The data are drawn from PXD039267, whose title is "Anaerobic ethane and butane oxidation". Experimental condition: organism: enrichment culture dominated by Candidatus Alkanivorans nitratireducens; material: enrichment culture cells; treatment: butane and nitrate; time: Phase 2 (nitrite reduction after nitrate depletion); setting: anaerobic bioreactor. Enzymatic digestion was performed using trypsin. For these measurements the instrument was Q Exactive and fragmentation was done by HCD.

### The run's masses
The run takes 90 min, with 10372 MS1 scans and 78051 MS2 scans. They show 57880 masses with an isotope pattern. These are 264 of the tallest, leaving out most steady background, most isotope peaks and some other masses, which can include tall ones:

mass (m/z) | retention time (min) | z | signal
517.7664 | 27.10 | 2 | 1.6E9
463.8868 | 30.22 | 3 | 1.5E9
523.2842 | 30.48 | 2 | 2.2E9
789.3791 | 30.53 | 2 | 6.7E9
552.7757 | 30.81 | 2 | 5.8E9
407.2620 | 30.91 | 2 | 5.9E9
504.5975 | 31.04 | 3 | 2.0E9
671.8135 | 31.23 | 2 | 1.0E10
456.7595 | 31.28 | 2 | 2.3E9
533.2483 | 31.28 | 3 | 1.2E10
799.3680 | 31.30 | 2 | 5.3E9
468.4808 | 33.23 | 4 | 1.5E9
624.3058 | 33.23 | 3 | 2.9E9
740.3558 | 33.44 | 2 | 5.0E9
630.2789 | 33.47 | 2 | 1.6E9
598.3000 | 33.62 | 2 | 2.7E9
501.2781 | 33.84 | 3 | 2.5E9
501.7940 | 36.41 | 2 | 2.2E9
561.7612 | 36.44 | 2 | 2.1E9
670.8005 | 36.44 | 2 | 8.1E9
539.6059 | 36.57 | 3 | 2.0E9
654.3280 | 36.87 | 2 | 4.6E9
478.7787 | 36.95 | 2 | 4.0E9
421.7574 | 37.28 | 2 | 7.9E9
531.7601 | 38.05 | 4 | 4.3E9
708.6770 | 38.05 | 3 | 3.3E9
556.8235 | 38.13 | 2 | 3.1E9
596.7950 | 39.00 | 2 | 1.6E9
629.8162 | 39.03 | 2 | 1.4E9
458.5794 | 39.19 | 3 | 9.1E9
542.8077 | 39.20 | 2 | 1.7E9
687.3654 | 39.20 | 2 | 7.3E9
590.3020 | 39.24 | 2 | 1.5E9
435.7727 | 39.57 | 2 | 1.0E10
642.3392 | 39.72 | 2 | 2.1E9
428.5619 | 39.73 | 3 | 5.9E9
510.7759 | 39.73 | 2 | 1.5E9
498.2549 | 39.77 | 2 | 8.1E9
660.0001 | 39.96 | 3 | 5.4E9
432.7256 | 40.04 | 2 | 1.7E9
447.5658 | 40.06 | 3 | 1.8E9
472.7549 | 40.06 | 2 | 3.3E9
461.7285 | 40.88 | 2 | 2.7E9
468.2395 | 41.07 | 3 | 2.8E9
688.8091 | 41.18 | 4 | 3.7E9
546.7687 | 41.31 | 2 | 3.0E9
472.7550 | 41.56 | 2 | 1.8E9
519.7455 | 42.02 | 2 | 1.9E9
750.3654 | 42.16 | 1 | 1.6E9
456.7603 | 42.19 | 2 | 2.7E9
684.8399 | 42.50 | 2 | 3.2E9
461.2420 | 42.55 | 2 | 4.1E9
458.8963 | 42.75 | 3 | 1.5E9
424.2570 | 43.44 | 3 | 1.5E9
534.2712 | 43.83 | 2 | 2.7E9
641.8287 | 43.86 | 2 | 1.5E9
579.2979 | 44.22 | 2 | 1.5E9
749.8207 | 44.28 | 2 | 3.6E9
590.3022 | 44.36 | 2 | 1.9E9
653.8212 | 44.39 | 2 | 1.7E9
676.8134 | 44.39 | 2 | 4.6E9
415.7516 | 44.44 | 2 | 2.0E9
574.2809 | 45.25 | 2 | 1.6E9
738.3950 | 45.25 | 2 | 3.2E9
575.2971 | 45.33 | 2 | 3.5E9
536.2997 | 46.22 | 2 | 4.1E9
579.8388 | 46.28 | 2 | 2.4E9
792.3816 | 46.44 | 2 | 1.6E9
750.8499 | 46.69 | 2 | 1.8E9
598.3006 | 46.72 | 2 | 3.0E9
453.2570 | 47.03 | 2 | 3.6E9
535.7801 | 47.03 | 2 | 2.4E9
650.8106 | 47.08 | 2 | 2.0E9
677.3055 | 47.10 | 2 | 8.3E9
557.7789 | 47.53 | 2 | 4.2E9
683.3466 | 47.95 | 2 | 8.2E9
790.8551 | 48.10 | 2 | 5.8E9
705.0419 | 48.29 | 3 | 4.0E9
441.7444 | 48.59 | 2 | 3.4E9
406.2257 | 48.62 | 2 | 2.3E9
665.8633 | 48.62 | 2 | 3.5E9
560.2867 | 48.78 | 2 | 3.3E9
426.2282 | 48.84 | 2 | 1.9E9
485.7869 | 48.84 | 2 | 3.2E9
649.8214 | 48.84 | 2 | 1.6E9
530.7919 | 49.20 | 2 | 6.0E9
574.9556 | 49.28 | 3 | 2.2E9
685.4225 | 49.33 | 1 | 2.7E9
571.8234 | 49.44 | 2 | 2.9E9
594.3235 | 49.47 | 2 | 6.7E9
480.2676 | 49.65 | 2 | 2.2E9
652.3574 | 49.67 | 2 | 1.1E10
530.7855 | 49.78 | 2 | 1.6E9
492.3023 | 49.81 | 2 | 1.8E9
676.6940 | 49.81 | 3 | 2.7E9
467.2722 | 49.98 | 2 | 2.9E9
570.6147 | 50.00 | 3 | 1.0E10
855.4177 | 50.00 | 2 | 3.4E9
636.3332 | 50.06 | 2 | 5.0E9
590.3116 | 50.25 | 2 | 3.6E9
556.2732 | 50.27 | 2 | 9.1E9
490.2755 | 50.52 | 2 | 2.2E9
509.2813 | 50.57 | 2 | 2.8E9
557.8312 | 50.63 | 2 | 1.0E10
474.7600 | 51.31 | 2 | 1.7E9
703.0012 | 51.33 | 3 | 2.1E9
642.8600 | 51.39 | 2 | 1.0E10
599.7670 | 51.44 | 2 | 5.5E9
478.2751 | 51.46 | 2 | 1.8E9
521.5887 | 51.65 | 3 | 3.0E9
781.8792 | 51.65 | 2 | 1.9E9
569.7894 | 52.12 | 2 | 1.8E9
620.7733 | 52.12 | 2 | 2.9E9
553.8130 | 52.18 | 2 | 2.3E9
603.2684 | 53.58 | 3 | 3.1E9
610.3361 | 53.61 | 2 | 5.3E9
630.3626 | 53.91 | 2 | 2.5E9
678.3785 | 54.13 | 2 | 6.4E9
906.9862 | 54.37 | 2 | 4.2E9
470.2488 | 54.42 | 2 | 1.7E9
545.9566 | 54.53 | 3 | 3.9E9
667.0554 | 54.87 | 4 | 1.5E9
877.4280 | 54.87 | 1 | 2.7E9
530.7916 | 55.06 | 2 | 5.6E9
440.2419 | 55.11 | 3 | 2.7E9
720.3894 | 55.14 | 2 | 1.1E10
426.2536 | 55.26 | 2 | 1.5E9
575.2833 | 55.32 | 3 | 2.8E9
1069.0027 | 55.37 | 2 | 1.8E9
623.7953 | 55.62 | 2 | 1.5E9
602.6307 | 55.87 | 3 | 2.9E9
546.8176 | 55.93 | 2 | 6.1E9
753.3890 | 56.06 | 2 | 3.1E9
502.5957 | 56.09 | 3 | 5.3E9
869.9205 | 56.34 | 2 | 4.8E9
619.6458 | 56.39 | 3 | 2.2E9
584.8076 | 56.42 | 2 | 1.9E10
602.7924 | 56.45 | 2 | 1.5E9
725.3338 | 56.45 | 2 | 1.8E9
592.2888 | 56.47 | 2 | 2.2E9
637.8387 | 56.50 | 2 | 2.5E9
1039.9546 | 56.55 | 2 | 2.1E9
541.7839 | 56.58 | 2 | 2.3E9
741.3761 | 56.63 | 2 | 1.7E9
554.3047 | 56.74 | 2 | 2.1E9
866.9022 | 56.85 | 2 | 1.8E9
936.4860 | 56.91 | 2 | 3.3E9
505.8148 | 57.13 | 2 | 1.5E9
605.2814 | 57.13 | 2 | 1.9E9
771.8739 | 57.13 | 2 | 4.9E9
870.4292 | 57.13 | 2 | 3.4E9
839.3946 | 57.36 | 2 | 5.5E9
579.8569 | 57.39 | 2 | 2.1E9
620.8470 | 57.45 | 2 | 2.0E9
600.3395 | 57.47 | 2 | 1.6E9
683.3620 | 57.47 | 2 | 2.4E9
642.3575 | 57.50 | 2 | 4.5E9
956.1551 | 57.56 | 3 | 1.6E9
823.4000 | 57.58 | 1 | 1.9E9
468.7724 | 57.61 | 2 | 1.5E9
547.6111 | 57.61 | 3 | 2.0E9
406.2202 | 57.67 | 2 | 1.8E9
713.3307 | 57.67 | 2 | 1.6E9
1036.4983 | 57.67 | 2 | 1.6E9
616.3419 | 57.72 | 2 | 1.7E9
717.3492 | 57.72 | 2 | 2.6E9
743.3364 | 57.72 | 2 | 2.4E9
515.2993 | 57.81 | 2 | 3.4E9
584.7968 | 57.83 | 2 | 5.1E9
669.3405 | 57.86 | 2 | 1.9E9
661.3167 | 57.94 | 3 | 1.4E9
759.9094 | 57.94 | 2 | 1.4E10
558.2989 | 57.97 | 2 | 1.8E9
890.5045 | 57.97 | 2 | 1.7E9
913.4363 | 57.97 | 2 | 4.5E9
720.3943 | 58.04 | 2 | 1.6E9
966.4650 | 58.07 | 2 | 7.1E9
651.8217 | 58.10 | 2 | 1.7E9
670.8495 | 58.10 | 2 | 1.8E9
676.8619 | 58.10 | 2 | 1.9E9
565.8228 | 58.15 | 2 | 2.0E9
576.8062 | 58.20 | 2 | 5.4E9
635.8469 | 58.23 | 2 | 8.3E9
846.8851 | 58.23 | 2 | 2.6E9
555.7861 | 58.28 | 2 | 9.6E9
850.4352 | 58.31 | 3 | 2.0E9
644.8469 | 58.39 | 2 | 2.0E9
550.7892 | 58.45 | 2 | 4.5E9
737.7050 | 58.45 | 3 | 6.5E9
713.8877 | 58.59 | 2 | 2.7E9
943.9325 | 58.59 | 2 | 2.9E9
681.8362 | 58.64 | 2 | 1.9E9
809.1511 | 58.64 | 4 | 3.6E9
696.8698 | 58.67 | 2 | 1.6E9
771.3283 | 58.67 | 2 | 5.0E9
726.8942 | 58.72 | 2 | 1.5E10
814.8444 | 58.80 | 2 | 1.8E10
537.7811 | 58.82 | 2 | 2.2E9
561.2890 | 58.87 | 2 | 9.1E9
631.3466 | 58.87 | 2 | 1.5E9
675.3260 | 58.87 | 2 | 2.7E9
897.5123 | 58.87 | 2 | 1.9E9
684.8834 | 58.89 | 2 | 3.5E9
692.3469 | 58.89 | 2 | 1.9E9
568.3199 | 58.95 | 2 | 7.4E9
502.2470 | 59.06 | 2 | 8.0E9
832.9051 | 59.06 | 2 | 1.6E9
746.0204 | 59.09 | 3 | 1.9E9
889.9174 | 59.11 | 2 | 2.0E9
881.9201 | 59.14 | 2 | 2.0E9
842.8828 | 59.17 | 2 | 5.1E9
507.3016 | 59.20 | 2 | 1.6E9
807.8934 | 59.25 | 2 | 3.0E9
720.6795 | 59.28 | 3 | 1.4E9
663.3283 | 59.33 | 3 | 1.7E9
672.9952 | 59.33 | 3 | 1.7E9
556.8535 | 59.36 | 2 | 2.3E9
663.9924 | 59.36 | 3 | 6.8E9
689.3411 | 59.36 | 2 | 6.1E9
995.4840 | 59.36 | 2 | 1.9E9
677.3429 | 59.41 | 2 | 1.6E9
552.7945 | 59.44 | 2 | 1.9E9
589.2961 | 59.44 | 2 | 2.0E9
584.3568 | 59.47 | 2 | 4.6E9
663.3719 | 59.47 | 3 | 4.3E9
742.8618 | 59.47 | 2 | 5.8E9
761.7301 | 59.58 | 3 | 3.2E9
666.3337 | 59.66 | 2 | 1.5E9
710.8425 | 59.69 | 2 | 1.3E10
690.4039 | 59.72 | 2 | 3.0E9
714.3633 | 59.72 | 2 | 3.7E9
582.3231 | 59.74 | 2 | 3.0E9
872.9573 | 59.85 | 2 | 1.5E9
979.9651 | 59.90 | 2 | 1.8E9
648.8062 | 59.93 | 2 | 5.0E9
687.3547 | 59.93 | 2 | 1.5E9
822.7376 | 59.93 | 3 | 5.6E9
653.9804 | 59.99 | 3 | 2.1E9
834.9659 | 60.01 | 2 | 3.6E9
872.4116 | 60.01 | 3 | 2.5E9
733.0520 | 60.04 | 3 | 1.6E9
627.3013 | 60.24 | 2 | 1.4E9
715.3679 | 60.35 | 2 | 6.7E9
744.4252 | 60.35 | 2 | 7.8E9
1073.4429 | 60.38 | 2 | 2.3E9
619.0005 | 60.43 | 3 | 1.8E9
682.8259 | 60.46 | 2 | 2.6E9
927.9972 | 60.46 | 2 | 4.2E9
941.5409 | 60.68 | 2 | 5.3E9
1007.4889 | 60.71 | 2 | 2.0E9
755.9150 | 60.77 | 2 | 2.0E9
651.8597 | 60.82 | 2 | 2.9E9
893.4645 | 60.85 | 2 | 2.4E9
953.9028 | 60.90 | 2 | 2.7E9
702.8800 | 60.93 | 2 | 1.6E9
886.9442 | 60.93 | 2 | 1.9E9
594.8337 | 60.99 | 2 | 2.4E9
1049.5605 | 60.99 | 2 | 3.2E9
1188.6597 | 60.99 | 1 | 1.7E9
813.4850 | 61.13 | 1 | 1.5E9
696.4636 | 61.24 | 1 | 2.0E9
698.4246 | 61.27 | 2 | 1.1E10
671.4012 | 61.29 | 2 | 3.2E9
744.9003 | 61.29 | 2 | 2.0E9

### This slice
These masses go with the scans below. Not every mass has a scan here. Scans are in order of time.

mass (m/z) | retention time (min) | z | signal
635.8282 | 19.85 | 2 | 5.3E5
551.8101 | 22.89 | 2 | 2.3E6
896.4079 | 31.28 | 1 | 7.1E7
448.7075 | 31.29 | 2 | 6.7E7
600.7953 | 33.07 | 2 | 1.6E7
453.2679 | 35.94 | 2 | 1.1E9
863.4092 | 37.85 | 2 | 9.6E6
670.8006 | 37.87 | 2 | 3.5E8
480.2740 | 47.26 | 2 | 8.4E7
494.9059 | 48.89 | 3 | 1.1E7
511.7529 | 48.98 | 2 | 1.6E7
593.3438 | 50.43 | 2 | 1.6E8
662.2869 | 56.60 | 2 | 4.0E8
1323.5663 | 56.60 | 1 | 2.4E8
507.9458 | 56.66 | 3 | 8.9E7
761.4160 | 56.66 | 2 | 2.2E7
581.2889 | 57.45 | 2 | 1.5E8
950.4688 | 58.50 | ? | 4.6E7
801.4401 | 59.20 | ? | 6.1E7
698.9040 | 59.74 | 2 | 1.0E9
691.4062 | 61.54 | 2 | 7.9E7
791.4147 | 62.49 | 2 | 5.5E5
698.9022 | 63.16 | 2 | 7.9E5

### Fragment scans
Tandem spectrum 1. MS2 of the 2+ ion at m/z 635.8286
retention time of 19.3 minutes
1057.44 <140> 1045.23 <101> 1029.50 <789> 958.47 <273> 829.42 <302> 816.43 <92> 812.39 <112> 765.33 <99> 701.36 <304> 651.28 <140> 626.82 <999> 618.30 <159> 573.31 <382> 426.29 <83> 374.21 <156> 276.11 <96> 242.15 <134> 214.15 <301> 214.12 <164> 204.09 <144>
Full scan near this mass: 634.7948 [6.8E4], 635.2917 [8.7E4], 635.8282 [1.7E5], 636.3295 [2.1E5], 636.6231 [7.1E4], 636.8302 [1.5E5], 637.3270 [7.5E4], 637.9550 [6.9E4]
Interpreted peaks:
precursor-18^2	626.82
y(9)	1029.50
y(5)	573.31
y(6)	701.36
y(7)	829.42
a(2)	214.15
y(8)	958.47
y(3)	374.21
b(2)	242.15
y(7)-17	812.39
Best candidate: QIAEQQAQQAR
Confidence: 99%

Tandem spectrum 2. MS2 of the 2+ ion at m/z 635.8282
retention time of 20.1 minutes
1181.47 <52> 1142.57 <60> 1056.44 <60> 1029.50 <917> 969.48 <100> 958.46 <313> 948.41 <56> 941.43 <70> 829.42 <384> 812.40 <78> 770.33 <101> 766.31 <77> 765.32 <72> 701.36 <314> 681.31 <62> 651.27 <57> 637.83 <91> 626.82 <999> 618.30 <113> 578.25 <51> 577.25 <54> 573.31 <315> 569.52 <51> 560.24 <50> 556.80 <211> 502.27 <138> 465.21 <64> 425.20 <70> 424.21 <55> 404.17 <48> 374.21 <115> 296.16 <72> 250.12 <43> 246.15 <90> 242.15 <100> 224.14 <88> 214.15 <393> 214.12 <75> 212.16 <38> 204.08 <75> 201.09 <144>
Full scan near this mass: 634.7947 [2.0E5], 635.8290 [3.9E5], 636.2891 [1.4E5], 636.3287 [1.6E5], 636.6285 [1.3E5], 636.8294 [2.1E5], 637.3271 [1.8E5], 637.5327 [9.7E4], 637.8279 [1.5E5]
The same precursor as scan 1. The peaks in common include scan 1's b(2), y(3), y(5), y(6), y(7), y(8) and y(9).
Interpreted peaks:
precursor-18^2	626.82
y(9)	1029.50
a(2)	214.15
y(7)	829.42
y(5)	573.31
y(6)	701.36
y(8)	958.46
internal-AE	201.09
y(4)	502.27
y(3)	374.21
b(2)	242.15
y(2)	246.15
b(2)-18	224.14
y(7)-17	812.40
b(3)-17	296.16
b(4)-17	425.20
b(6)-17	681.31
b(4)-18	424.21
Best candidate: QIAEQQAQQAR
Confidence: 99%

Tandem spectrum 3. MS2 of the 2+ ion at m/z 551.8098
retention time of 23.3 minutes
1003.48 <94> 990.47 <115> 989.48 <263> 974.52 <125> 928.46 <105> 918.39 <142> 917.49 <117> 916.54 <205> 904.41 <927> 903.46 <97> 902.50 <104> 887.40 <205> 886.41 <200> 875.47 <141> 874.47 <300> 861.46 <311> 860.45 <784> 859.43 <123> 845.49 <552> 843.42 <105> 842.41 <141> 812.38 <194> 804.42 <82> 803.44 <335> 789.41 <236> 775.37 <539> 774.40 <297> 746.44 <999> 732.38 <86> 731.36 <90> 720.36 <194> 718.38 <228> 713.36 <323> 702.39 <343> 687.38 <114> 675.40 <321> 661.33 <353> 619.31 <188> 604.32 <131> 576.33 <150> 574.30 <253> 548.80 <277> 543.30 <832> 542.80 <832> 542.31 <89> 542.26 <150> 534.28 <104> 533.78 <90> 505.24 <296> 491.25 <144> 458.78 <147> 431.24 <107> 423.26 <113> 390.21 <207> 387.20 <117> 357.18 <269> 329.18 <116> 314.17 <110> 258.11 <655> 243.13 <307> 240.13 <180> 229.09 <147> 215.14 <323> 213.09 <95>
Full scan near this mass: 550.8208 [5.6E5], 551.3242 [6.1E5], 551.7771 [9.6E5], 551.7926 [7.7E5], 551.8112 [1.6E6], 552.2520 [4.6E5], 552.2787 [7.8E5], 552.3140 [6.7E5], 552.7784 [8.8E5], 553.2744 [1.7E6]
Interpreted peaks: none
Best candidate: unknown

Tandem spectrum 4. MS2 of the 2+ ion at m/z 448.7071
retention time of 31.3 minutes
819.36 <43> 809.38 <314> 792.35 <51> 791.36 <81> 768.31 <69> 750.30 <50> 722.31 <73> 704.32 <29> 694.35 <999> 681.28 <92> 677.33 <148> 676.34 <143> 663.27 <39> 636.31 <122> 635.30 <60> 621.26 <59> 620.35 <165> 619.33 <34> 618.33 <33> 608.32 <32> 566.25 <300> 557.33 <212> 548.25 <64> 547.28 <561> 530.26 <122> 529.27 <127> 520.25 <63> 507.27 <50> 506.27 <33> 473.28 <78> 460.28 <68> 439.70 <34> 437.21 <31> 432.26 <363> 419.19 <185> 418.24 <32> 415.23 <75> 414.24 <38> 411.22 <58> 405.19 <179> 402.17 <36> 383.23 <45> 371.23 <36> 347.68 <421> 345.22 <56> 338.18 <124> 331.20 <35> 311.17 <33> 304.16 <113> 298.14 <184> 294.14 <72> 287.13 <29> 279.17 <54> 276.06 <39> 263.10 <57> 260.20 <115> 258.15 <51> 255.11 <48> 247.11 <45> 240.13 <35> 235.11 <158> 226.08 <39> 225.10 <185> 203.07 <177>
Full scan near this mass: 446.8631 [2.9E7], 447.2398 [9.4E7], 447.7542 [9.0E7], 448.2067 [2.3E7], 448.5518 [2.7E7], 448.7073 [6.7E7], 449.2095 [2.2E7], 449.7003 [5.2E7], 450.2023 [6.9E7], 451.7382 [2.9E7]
Interpreted peaks:
y(5)	694.35
y(4)	547.28
y(5)^2	347.68
y(3)	432.26
y(6)	809.38
y(6)^2	405.19
b(2)	203.07
internal-DF-28	235.11
y(5)-17	677.33
y(5)-18	676.34
y(4)-18	529.27
y(4)-17	530.26
y(6)-18	791.36
y(3)-17	415.23
a(6)	722.31
b(5)	621.26
internal-DF	263.10
y(6)-17	792.35
y(2)-18	258.15
b(6)	750.30
y(3)-18	414.24
precursor-18^2	439.70
Best candidate: SDFDREK
Confidence: 99%

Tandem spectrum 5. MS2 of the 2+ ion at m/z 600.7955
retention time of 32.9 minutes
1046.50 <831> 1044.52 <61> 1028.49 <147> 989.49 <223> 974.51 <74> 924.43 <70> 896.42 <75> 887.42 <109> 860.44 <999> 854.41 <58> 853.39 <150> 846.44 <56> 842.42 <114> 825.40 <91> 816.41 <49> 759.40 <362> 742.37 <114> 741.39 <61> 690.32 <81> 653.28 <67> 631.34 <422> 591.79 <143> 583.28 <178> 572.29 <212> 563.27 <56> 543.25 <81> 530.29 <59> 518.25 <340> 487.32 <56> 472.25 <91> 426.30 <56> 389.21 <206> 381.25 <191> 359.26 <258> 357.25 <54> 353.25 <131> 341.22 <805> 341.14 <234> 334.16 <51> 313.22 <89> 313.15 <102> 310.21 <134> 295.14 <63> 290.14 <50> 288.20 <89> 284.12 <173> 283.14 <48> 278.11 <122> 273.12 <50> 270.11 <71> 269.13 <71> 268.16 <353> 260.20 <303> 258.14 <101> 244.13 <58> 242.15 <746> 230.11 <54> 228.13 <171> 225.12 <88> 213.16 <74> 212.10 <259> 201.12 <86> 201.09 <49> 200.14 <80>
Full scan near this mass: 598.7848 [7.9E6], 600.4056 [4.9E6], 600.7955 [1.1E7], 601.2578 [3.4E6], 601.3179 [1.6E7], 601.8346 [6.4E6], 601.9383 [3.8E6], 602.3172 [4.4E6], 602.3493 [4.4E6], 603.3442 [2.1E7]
Interpreted peaks:
y(7)	860.44
y(9)	1046.50
internal-QL	242.15
y(5)	631.34
y(6)	759.40
y(4)	518.25
b(3)	212.10
b(4)	341.14
y(8)	989.49
y(10)^2	572.29
y(3)	389.21
internal-PGE	284.12
y(9)-18	1028.49
precursor-18^2	591.79
y(6)-17	742.37
a(4)	313.15
y(6)-18	741.39
y(10)-18^2	563.27
internal-TQ	230.11
y(2)-17	273.12
y(2)	290.14
Best candidate: GPGETQLEVDR
Confidence: 99%

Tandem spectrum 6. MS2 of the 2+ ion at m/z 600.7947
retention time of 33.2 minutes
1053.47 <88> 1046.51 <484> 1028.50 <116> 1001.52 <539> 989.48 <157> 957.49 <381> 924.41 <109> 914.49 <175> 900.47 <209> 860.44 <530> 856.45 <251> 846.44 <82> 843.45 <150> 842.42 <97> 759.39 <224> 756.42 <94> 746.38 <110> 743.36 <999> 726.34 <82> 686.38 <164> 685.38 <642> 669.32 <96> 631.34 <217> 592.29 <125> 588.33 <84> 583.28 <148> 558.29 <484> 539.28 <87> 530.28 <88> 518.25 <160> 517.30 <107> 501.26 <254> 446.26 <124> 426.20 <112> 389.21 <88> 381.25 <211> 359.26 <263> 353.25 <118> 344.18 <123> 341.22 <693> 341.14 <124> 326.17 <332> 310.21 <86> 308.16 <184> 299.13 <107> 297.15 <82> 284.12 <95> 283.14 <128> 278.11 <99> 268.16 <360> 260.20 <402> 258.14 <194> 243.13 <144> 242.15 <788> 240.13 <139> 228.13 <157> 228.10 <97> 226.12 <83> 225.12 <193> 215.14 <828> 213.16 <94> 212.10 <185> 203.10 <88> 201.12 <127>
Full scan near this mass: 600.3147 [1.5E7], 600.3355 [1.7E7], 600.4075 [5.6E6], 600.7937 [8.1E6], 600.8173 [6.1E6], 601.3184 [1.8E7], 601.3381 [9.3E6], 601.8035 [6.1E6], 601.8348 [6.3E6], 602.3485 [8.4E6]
The same precursor as scan 5 and at about the same time. Shared peaks include scan 5's b(4), y(3), y(4), y(5), y(6), y(7), y(8) and y(9).
Interpreted peaks:
y(7)	860.44
y(9)	1046.51
y(6)	759.39
y(5)	631.34
b(3)	212.10
y(4)	518.25
y(8)	989.48
b(4)	341.14
y(9)-18	1028.50
y(3)	389.21
Best candidate: GPGETQLEVDR
Confidence: 99%

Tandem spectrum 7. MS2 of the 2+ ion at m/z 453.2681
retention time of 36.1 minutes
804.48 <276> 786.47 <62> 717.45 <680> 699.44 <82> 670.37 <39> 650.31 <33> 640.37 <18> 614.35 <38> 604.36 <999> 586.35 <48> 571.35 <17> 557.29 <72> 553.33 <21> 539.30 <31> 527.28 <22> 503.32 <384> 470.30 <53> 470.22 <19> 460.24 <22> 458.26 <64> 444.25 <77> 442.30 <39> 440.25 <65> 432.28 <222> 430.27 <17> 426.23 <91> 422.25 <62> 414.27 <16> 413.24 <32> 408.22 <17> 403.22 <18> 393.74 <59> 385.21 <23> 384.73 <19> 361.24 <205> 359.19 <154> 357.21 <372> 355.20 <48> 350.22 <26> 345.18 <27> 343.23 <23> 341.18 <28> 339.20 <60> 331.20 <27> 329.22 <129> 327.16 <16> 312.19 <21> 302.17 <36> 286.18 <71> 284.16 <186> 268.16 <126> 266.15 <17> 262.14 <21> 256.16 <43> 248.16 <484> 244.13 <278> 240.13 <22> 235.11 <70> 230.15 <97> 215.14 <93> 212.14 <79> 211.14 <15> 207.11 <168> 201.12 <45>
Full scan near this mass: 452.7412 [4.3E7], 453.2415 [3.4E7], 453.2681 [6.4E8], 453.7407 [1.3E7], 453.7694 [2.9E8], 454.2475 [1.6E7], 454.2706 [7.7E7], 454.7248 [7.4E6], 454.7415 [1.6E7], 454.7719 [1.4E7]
Interpreted peaks: none
Best candidate: unknown

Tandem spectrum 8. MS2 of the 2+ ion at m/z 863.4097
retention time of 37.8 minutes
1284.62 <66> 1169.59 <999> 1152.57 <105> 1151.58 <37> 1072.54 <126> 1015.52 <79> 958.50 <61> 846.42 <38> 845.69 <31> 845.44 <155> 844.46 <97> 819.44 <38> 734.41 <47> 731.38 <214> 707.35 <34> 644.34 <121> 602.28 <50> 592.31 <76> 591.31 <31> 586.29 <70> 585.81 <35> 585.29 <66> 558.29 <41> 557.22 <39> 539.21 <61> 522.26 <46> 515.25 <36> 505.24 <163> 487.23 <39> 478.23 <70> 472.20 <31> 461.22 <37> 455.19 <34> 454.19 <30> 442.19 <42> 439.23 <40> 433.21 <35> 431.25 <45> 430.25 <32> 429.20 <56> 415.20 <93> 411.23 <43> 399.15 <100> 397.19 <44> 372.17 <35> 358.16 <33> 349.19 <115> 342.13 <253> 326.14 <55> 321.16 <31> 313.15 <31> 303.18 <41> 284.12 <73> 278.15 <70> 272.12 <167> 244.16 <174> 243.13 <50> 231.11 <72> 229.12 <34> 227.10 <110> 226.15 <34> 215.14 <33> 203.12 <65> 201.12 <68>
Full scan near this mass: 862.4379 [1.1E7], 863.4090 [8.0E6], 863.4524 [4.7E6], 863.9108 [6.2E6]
Interpreted peaks:
y(12)	1169.59
internal-PED	342.13
y(7)	731.38
y(11)	1072.54
y(6)	644.34
internal-PE	227.10
y(12)-17	1152.57
internal-GPED	399.15
y(8)	844.46
y(10)	1015.52
internal-GPE	284.12
internal-LS	201.12
y(13)	1284.62
b(6)-18	539.21
y(9)	958.50
internal-PGGN	326.14
b(5)	442.19
y(2)	303.18
internal-PGGNL	439.23
b(6)	557.22
y(12)-18	1151.58
b(4)	313.15
Best candidate: TGGPEDPGGNLSGGNIQR
Confidence: 99%

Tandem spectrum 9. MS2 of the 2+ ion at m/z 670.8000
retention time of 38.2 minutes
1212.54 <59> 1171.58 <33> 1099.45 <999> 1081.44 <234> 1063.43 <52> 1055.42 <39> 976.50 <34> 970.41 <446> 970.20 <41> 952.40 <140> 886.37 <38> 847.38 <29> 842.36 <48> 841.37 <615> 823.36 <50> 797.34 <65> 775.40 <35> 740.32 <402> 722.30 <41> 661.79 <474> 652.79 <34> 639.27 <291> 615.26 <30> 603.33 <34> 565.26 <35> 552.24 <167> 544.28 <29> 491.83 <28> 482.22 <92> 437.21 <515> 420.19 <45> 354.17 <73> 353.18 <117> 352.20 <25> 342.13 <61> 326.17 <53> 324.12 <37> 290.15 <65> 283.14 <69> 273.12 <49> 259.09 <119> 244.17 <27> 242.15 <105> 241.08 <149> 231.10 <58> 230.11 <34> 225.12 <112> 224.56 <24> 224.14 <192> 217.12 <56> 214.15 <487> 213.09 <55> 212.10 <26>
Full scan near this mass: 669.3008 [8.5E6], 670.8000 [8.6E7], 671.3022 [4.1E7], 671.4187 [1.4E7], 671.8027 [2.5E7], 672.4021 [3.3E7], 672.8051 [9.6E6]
Interpreted peaks:
y(9)	1099.45
y(7)	841.37
y(3)	437.21
a(2)	214.15
precursor-18^2	661.79
y(8)	970.41
y(6)	740.32
y(5)	639.27
y(9)-18	1081.44
b(2)-18	224.14
y(4)	552.24
internal-EE-18	241.08
y(8)-18	952.40
internal-EE	259.09
b(3)-18	353.18
b(2)-17	225.12
b(2)	242.15
b(4)-18	482.22
b(3)-17	354.17
y(2)	290.15
y(10)	1212.54
internal-ET	231.10
internal-ET-18	213.09
y(7)-18	823.36
y(2)-17	273.12
y(3)-17	420.19
y(6)-18	722.30
b(8)-18	886.37
Best candidate: QIEETTSDFDR
Confidence: 99%

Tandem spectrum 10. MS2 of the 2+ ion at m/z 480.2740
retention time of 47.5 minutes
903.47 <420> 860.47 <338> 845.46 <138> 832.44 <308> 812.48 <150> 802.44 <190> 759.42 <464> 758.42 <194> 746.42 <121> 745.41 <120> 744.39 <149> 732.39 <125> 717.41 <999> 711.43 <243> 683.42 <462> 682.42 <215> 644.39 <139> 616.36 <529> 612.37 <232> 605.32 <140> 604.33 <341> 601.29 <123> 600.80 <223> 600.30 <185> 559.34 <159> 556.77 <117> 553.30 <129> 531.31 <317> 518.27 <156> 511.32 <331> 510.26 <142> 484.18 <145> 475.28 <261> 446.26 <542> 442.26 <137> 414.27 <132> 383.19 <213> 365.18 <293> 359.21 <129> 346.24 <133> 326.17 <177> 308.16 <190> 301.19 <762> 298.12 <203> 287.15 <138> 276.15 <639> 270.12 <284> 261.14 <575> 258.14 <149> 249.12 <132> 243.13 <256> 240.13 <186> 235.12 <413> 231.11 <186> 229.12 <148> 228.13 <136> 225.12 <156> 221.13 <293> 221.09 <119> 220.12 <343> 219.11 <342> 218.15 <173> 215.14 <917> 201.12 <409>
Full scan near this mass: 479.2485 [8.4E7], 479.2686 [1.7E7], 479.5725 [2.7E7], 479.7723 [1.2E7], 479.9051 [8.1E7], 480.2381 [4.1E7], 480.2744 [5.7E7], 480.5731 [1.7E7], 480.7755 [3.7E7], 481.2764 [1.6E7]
Interpreted peaks:
y(7)	717.41
a(2)	215.14
y(2)	276.15
y(4)	446.26
y(6)	616.36
b(2)	243.13
b(4)-18	383.19
b(3)-18	326.17
y(5)	559.34
b(2)-18	225.12
b(8)	812.48
y(2)-18	258.14
internal-GLG	228.13
y(7)^2	359.21
b(6)-18	553.30
Best candidate: EITGLGLKE
Confidence: 99%

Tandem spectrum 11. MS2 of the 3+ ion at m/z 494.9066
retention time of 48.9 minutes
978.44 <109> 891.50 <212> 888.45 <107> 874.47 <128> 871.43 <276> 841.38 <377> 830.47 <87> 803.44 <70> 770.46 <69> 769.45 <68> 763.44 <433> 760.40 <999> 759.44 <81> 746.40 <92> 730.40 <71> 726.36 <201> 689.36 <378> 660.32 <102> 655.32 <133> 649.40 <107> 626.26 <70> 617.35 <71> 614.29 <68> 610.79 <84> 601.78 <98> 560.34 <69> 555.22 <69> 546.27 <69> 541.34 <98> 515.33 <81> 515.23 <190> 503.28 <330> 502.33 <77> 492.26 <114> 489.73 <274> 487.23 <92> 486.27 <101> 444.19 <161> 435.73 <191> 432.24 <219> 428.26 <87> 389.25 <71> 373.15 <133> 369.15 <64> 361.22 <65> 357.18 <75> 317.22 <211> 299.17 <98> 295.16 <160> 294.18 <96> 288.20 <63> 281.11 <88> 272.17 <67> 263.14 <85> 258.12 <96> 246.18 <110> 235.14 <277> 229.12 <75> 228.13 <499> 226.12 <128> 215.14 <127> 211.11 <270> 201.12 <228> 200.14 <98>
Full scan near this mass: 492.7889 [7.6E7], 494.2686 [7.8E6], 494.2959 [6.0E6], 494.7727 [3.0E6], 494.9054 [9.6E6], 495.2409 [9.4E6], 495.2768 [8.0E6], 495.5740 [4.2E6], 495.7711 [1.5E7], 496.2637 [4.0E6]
Interpreted peaks:
y(7)	841.38
a(2)	235.14
y(8)^2	489.73
y(6)	726.36
y(5)	655.32
y(4)	492.26
y(8)	978.44
y(11)^2	660.32
y(10)-18^2	601.78
b(2)	263.14
y(10)^2	610.79
y(9)^2	546.27
y(3)	361.22
Best candidate: YVELHDAYMSVR
Confidence: 99%

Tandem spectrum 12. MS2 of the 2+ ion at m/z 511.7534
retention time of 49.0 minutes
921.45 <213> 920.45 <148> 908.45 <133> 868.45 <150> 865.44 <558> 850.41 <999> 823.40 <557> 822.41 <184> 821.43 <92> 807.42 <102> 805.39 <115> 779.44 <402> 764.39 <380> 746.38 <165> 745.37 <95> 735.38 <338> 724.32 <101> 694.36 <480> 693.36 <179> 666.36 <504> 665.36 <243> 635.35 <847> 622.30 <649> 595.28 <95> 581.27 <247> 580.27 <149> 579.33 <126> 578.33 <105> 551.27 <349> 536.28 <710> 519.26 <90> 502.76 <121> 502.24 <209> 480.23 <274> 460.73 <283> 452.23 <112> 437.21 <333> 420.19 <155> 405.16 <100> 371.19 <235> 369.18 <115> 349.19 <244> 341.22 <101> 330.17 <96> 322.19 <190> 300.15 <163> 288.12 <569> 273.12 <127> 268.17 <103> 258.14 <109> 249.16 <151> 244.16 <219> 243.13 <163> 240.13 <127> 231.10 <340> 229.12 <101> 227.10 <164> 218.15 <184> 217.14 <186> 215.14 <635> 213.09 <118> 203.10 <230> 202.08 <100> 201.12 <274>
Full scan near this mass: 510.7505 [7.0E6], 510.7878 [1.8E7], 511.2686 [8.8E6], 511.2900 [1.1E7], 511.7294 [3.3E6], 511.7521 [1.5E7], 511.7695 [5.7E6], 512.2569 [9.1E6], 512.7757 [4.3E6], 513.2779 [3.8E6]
Interpreted peaks:
y(8)	850.41
y(6)	622.30
b(3)	288.12
y(5)	551.27
y(7)	735.38
y(2)-17	201.12
y(4)	480.23
y(3)	349.19
internal-ADLA	371.19
y(9)	921.45
y(2)	218.15
internal-ADL	300.15
internal-AAMM	405.16
Best candidate: TADLAAMMAK
Confidence: 99%

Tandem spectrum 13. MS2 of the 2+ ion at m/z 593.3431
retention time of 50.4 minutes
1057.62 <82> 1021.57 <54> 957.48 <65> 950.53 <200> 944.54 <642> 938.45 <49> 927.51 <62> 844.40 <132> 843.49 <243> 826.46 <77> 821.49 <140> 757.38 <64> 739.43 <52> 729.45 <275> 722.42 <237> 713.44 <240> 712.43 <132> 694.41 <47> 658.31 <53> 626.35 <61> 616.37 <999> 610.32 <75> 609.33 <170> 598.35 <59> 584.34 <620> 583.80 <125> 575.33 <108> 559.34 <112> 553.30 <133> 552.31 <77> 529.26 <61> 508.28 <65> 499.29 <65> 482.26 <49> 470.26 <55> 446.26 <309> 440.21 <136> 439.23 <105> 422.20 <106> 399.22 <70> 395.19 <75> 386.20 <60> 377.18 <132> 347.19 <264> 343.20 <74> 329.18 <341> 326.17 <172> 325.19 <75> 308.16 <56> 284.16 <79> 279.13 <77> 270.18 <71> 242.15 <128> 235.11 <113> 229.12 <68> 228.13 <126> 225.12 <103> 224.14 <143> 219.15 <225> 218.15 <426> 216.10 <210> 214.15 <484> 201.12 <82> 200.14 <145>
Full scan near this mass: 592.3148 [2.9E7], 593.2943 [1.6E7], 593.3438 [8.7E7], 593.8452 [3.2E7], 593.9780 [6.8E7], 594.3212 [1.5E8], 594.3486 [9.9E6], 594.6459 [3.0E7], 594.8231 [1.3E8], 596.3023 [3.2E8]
Interpreted peaks:
y(6)	616.37
y(9)	944.54
precursor-18^2	584.34
a(2)	214.15
y(2)	218.15
y(3)-18	329.18
y(4)	446.26
y(7)	729.45
y(3)	347.19
y(8)	843.49
b(7)-18	722.42
internal-TN	216.10
b(9)-18	950.53
b(3)-17	326.17
b(6)-18	609.33
y(2)-18	200.14
b(2)-18	224.14
b(8)-18	821.49
b(4)-17	440.21
b(5)-17	553.30
b(2)	242.15
internal-NL	228.13
y(5)	559.34
b(4)-18	439.23
b(2)-17	225.12
y(2)-17	201.12
y(10)	1057.62
b(5)-18	552.31
y(8)-17	826.46
b(6)-17	610.32
b(3)-18	325.19
b(3)	343.20
internal-GLV	270.18
internal-GLVE	399.22
internal-VE	229.12
y(9)-17	927.51
internal-TNLG	386.20
y(6)-18	598.35
b(10)-18	1021.57
Best candidate: QLTNLGLVEAK
Confidence: 99%

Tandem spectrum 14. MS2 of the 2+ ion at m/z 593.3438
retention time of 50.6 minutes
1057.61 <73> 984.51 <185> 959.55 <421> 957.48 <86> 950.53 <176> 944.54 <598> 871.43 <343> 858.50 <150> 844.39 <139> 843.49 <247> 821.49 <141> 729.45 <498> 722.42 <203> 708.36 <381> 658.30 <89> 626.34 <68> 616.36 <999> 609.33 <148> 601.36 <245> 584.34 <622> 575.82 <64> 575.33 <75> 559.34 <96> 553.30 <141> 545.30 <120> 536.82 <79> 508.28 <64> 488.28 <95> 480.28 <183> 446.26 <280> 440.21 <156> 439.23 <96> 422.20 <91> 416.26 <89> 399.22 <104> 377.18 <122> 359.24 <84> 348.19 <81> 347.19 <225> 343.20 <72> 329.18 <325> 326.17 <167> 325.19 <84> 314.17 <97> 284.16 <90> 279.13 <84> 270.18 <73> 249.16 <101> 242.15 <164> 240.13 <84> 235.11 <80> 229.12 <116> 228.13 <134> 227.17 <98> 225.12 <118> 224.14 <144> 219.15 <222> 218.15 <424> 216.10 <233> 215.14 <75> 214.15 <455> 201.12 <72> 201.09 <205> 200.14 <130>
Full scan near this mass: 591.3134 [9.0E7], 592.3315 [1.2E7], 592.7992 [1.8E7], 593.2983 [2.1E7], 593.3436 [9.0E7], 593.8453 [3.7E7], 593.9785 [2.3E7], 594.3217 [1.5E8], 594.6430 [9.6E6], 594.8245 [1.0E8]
The same precursor as scan 13 and at about the same time. Shared peaks include scan 13's y(3), y(4), y(5), y(6), y(7), y(8), y(9) and y(10).
Interpreted peaks:
y(6)	616.36
precursor-18^2	584.34
y(9)	944.54
y(7)	729.45
a(2)	214.15
y(2)	218.15
y(3)-18	329.18
y(4)	446.26
y(8)	843.49
internal-TN	216.10
y(3)	347.19
internal-EA	201.09
b(7)-18	722.42
b(9)-18	950.53
b(3)-17	326.17
b(2)	242.15
b(4)-17	440.21
b(6)-18	609.33
b(2)-18	224.14
b(5)-17	553.30
b(8)-18	821.49
internal-NL	228.13
y(2)-18	200.14
b(2)-17	225.12
internal-VE	229.12
internal-GLVE	399.22
y(5)	559.34
b(4)-18	439.23
b(3)-18	325.19
internal-LT	215.14
internal-GLV	270.18
y(10)	1057.61
b(3)	343.20
y(2)-17	201.12
Best candidate: QLTNLGLVEAK
Confidence: 99%

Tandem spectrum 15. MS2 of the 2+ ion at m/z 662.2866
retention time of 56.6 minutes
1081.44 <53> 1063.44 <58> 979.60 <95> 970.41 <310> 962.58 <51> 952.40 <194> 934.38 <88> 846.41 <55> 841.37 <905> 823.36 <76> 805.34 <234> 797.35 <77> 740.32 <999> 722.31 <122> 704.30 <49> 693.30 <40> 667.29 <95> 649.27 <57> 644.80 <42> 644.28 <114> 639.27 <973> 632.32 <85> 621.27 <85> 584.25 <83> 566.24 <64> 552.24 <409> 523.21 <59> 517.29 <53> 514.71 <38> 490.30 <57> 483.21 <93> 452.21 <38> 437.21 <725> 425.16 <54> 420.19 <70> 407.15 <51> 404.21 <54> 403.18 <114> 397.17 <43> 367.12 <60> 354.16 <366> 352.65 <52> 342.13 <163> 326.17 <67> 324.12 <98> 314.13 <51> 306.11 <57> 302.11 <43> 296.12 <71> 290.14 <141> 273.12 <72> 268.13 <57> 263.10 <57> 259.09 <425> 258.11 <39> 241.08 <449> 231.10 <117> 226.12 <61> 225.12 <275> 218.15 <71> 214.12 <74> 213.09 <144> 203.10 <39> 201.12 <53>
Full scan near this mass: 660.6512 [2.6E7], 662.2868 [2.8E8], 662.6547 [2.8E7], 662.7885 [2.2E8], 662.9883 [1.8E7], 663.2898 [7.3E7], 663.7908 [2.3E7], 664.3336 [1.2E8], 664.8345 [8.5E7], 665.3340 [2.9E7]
Compared with scan 9, this peptide measures about 17.03 Da lighter. Recurring here: that scan's y(2), y(3), y(4), y(5), y(6), y(7) and y(8). Moved by the same mass: that scan's b(2) to 225.12.
Interpreted peaks:
y(6)	740.32
y(5)	639.27
y(7)	841.37
y(3)	437.21
internal-EE-18	241.08
internal-EE	259.09
y(4)	552.24
b(3)	354.16
y(8)	970.41
b(2)	225.12
y(8)-18	952.40
internal-ET-18	213.09
y(2)	290.14
y(6)-18	722.31
internal-ET	231.10
b(6)-18	667.29
b(4)	483.21
y(5)-18	621.27
b(5)	584.25
y(7)-18	823.36
y(2)-17	273.12
y(3)-17	420.19
a(3)	326.17
b(5)-18	566.24
internal-DF	263.10
y(9)-18	1081.44
internal-TT	203.10
Best candidate: [Gln->pyro-Glu]-QIEETTSDFDR
Confidence: 99%

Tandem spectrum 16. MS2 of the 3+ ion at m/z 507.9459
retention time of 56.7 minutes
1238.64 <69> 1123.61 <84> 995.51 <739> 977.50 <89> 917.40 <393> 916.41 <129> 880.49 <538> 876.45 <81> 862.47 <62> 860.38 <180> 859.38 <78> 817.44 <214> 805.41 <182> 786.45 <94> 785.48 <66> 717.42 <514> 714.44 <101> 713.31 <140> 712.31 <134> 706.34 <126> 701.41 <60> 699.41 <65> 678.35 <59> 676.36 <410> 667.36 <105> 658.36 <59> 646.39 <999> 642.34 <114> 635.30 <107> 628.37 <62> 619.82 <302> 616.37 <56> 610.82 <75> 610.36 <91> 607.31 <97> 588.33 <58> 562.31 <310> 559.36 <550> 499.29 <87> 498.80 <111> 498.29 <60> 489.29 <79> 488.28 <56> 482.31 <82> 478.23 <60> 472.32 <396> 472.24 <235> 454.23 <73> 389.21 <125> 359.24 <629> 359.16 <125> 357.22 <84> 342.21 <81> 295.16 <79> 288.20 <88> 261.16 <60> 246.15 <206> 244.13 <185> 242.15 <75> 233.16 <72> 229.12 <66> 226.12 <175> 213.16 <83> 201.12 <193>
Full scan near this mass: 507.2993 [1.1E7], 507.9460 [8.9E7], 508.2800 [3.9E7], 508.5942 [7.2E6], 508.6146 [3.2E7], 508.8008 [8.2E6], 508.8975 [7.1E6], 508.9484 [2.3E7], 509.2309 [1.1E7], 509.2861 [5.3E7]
Interpreted peaks:
y(6)	646.39
y(9)	995.51
y(3)	359.24
y(5)	559.36
y(8)	880.49
y(7)	717.42
y(12)^2	676.36
y(4)	472.32
y(10)^2	562.31
y(11)^2	619.82
internal-IDKD	472.24
y(2)	246.15
internal-SL	201.12
internal-DK	244.13
b(7)	805.41
internal-DKD	359.16
b(6)	642.34
y(12)-18^2	667.36
y(9)-18	977.50
y(10)	1123.61
internal-VI	213.16
y(3)-17	342.21
b(8)	876.45
y(11)-18^2	610.82
y(11)	1238.64
internal-ID	229.12
y(7)-18	699.41
y(8)-18	862.47
y(6)-18	628.37
internal-KDYA	478.23
Best candidate: AVIDKDYASSLLAR
Confidence: 99%

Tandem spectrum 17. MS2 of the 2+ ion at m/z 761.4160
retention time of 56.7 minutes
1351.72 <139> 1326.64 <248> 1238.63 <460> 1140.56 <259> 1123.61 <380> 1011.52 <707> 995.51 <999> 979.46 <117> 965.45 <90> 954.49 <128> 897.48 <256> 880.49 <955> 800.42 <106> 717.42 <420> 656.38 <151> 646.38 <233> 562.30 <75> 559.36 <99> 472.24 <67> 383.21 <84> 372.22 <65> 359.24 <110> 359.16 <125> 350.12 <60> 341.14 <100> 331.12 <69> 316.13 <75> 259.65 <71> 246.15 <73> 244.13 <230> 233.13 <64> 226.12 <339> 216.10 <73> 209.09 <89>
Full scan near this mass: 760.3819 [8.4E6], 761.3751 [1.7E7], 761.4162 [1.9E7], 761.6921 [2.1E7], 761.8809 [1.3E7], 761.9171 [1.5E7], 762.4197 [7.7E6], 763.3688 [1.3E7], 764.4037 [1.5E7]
Same neutral mass as scan 16, at another charge and at about the same time. Recurring here: that scan's y(5), y(6), y(7), y(8), y(9), y(10), y(10)^2 and y(11).
Interpreted peaks:
y(9)	995.51
y(8)	880.49
y(11)	1238.63
y(7)	717.42
y(10)	1123.61
y(6)	646.38
internal-DK	244.13
y(12)	1351.72
internal-DKD	359.16
y(3)	359.24
y(5)	559.36
y(10)^2	562.30
y(2)	246.15
internal-IDKD	472.24
Best candidate: AVIDKDYASSLLAR
Confidence: 99%

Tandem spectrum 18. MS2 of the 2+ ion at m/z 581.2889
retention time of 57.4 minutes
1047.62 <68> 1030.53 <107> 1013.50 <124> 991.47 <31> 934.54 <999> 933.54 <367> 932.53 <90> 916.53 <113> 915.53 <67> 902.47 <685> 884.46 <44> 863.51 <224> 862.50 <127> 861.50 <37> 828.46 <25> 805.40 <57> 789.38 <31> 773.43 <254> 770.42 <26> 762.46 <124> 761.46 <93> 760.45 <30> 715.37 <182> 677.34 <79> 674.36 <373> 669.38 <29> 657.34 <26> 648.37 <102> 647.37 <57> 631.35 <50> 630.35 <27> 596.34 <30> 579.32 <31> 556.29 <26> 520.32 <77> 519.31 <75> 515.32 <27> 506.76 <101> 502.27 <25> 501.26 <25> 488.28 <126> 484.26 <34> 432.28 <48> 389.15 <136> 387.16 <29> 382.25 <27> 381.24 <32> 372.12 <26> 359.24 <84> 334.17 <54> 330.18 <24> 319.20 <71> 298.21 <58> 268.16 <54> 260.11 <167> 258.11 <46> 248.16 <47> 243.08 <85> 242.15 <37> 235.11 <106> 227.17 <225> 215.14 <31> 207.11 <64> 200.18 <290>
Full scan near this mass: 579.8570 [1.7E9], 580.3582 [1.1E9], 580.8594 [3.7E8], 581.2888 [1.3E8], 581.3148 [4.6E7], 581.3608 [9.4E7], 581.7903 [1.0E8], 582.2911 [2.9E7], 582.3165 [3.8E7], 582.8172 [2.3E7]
Interpreted peaks:
y(7)	902.47
y(5)	674.36
y(6)	773.43
b(2)	260.11
b(3)	389.15
y(4)	488.28
y(8)-17	1013.50
y(8)	1030.53
y(8)-18^2	506.76
b(2)-17	243.08
y(3)	359.24
y(7)-18	884.46
y(5)-17	657.34
b(3)-17	372.12
Best candidate: MQEVWEAIR
Confidence: 99%

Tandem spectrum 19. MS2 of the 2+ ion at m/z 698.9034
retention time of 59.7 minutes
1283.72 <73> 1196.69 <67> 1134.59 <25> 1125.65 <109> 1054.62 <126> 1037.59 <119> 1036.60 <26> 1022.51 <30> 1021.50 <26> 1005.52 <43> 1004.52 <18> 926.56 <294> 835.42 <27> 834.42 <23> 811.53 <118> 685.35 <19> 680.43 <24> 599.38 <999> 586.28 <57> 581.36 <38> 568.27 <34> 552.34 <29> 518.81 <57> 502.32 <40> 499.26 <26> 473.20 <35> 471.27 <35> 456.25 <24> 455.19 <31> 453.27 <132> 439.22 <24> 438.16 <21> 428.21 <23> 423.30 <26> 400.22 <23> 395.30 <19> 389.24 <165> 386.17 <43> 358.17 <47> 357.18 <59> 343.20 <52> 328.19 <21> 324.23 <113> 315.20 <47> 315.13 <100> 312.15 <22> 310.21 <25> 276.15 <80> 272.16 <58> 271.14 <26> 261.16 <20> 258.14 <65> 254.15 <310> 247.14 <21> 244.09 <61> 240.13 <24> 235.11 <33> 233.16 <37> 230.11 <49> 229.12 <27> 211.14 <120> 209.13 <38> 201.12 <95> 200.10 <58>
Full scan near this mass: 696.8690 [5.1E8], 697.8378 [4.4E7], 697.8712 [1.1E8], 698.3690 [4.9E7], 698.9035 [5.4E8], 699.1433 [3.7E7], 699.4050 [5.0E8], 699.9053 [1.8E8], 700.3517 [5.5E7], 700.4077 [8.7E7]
Interpreted peaks:
y(5)	599.38
b(3)-18	254.15
y(8)	926.56
y(3)	389.24
internal-PILE	453.27
y(9)	1054.62
internal-PI	211.14
y(9)-17	1037.59
y(7)	811.53
internal-PIL	324.23
y(10)	1125.65
internal-AQD	315.13
b(2)	201.12
y(2)	276.15
y(12)	1283.72
y(11)	1196.69
y(2)-18	258.14
internal-QD	244.09
internal-QDI	357.18
b(3)	272.16
internal-AQ	200.10
y(9)-18^2	518.81
b(6)	586.28
b(4)	343.20
internal-SAA	230.11
internal-SAAQ	358.17
a(4)	315.20
internal-AAQD	386.17
y(4)	502.32
y(5)-18	581.36
b(6)-18	568.27
internal-DI	229.12
y(9)-18	1036.60
internal-AAQ	271.14
internal-IVPI	423.30
internal-IVP	310.21
y(6)-18	680.43
internal-QDIV	456.25
internal-AQDI	428.21
internal-DIV	328.19
Best candidate: ISAAQDIVPILEK
Confidence: 99%

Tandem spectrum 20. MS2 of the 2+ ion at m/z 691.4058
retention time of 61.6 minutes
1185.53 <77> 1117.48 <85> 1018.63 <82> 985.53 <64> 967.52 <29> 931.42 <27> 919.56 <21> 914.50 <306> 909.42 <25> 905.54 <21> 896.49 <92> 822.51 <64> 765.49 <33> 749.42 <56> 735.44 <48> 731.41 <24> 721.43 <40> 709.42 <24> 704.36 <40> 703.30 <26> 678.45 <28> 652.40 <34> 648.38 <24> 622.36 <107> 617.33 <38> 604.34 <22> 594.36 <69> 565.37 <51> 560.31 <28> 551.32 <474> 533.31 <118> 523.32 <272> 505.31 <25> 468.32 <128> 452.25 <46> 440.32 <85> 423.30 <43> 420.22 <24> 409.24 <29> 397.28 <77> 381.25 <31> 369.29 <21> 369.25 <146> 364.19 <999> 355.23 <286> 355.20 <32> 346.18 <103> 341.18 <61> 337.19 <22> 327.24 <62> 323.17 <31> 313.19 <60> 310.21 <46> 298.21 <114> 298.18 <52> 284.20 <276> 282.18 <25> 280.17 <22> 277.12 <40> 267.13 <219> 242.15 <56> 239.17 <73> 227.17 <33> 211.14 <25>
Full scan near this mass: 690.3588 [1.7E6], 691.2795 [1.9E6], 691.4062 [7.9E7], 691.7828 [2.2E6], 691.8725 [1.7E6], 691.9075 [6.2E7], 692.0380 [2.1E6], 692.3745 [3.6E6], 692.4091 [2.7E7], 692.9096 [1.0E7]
Interpreted peaks:
y(3)	364.19
internal-PLSGPV	551.32
y(9)	914.50
b(3)	284.20
y(2)	267.13
internal-AILA	369.25
b(5)	468.32
internal-AIL	298.21
y(3)-18	346.18
y(9)-18	896.49
a(5)	440.32
b(11)	1018.63
b(4)	397.28
b(9)	822.51
y(10)	985.53
internal-SGPV	341.18
internal-PLS	298.18
b(6)	565.37
internal-PLSGP	452.25
y(7)	704.36
y(6)	617.33
internal-IL	227.17
b(8)	765.49
internal-PLSG	355.20
y(10)-18	967.52
b(7)	678.45
y(5)	560.31
internal-PL	211.14
internal-LAP	282.18
internal-PLS-18	280.17
a(4)	369.29
b(10)	919.56
Best candidate: VAILAPLSGPVPTF
Confidence: 99%

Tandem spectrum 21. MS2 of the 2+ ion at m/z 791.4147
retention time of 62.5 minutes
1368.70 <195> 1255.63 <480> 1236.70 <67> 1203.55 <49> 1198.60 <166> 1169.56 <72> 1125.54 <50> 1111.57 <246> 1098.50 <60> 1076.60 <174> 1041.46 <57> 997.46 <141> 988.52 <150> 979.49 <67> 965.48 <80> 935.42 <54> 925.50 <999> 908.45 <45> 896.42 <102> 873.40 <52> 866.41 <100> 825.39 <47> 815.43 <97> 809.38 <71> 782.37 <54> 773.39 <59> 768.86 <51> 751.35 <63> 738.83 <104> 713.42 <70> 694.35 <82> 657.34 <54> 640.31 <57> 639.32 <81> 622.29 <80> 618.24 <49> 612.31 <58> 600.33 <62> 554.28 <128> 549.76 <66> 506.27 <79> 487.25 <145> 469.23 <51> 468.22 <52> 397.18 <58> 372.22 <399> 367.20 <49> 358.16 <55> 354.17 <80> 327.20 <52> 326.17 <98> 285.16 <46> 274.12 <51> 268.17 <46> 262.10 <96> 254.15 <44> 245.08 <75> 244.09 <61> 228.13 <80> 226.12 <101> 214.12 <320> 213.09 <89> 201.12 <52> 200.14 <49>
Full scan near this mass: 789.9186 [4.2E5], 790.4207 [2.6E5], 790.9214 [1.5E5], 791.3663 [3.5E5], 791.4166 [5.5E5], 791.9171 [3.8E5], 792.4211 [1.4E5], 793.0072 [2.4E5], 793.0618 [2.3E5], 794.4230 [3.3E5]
Interpreted peaks:
y(8)	925.50
y(11)	1255.63
y(3)	372.22
b(2)	214.12
y(9)	1111.57
y(12)	1368.70
y(10)	1198.60
y(4)	487.25
internal-PDIID	554.28
internal-PQ	226.12
internal-PDI	326.17
internal-PD	213.09
b(6)-18	639.32
internal-NL	228.13
y(6)	713.42
y(5)	600.33
b(6)-17	640.31
b(6)	657.34
b(3)	327.20
internal-SW	274.12
internal-NL-28	200.14
b(4)-17	367.20
internal-NLG	285.16
Best candidate: VNLGSWPDIIDPQK
Confidence: 99%

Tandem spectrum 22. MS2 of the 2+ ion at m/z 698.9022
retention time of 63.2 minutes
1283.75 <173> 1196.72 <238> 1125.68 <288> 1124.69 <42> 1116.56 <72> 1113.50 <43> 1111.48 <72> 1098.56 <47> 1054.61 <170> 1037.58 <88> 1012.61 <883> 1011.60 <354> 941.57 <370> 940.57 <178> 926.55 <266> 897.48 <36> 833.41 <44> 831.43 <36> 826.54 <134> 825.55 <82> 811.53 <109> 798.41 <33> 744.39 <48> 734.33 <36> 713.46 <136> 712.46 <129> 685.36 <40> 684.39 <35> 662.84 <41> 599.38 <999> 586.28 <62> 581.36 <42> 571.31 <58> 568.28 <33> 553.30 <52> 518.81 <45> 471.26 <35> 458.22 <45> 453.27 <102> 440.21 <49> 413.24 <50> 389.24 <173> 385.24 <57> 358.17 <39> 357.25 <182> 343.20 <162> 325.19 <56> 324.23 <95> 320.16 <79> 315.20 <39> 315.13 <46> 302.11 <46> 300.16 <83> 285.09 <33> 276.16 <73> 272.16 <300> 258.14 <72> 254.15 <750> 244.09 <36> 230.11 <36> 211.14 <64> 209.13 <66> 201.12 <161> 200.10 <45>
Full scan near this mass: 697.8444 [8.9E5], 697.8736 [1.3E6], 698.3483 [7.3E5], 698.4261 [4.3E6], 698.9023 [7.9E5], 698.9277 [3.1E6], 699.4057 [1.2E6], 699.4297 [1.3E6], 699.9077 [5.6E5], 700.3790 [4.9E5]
The same precursor as scan 19, but 3 min later. The peaks in common include that scan's b(4), b(6), y(2), y(3), y(5), y(7), y(8) and y(9).
Interpreted peaks:
y(5)	599.38
b(3)-18	254.15
b(3)	272.16
y(8)	926.55
y(3)	389.24
y(9)	1054.61
b(4)	343.20
b(2)	201.12
y(7)	811.53
internal-PILE	453.27
internal-PIL	324.23
y(9)-17	1037.58
y(2)	276.16
y(2)-18	258.14
internal-PI	211.14
b(6)	586.28
b(4)-18	325.19
internal-AQD	315.13
y(9)-18^2	518.81
internal-AQ	200.10
y(5)-18	581.36
internal-SAAQ	358.17
a(4)	315.20
internal-QD	244.09
internal-SAA	230.11
b(5)	471.26
b(6)-18	568.28
Best candidate: ISAAQDIVPILEK
Confidence: 95%

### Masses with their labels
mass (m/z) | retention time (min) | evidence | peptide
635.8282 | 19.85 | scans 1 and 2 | QIAEQQAQQAR
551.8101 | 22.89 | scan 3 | unknown
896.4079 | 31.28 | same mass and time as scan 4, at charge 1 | SDFDREK
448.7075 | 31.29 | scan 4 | SDFDREK
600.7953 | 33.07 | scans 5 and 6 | GPGETQLEVDR
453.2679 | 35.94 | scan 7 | unknown
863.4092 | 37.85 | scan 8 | TGGPEDPGGNLSGGNIQR
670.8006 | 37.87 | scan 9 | QIEETTSDFDR
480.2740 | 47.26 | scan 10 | EITGLGLKE
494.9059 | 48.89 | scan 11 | YVELHDAYMSVR
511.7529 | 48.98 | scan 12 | TADLAAMMAK
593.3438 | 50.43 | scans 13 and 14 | QLTNLGLVEAK
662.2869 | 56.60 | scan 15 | [Gln->pyro-Glu]-QIEETTSDFDR
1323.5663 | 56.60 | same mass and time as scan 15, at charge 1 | [Gln->pyro-Glu]-QIEETTSDFDR
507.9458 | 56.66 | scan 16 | AVIDKDYASSLLAR
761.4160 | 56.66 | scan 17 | AVIDKDYASSLLAR
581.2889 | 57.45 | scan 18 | MQEVWEAIR
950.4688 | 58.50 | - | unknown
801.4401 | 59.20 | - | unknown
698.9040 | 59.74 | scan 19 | ISAAQDIVPILEK
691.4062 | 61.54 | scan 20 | VAILAPLSGPVPTF
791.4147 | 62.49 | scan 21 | VNLGSWPDIIDPQK
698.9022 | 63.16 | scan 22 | ISAAQDIVPILEK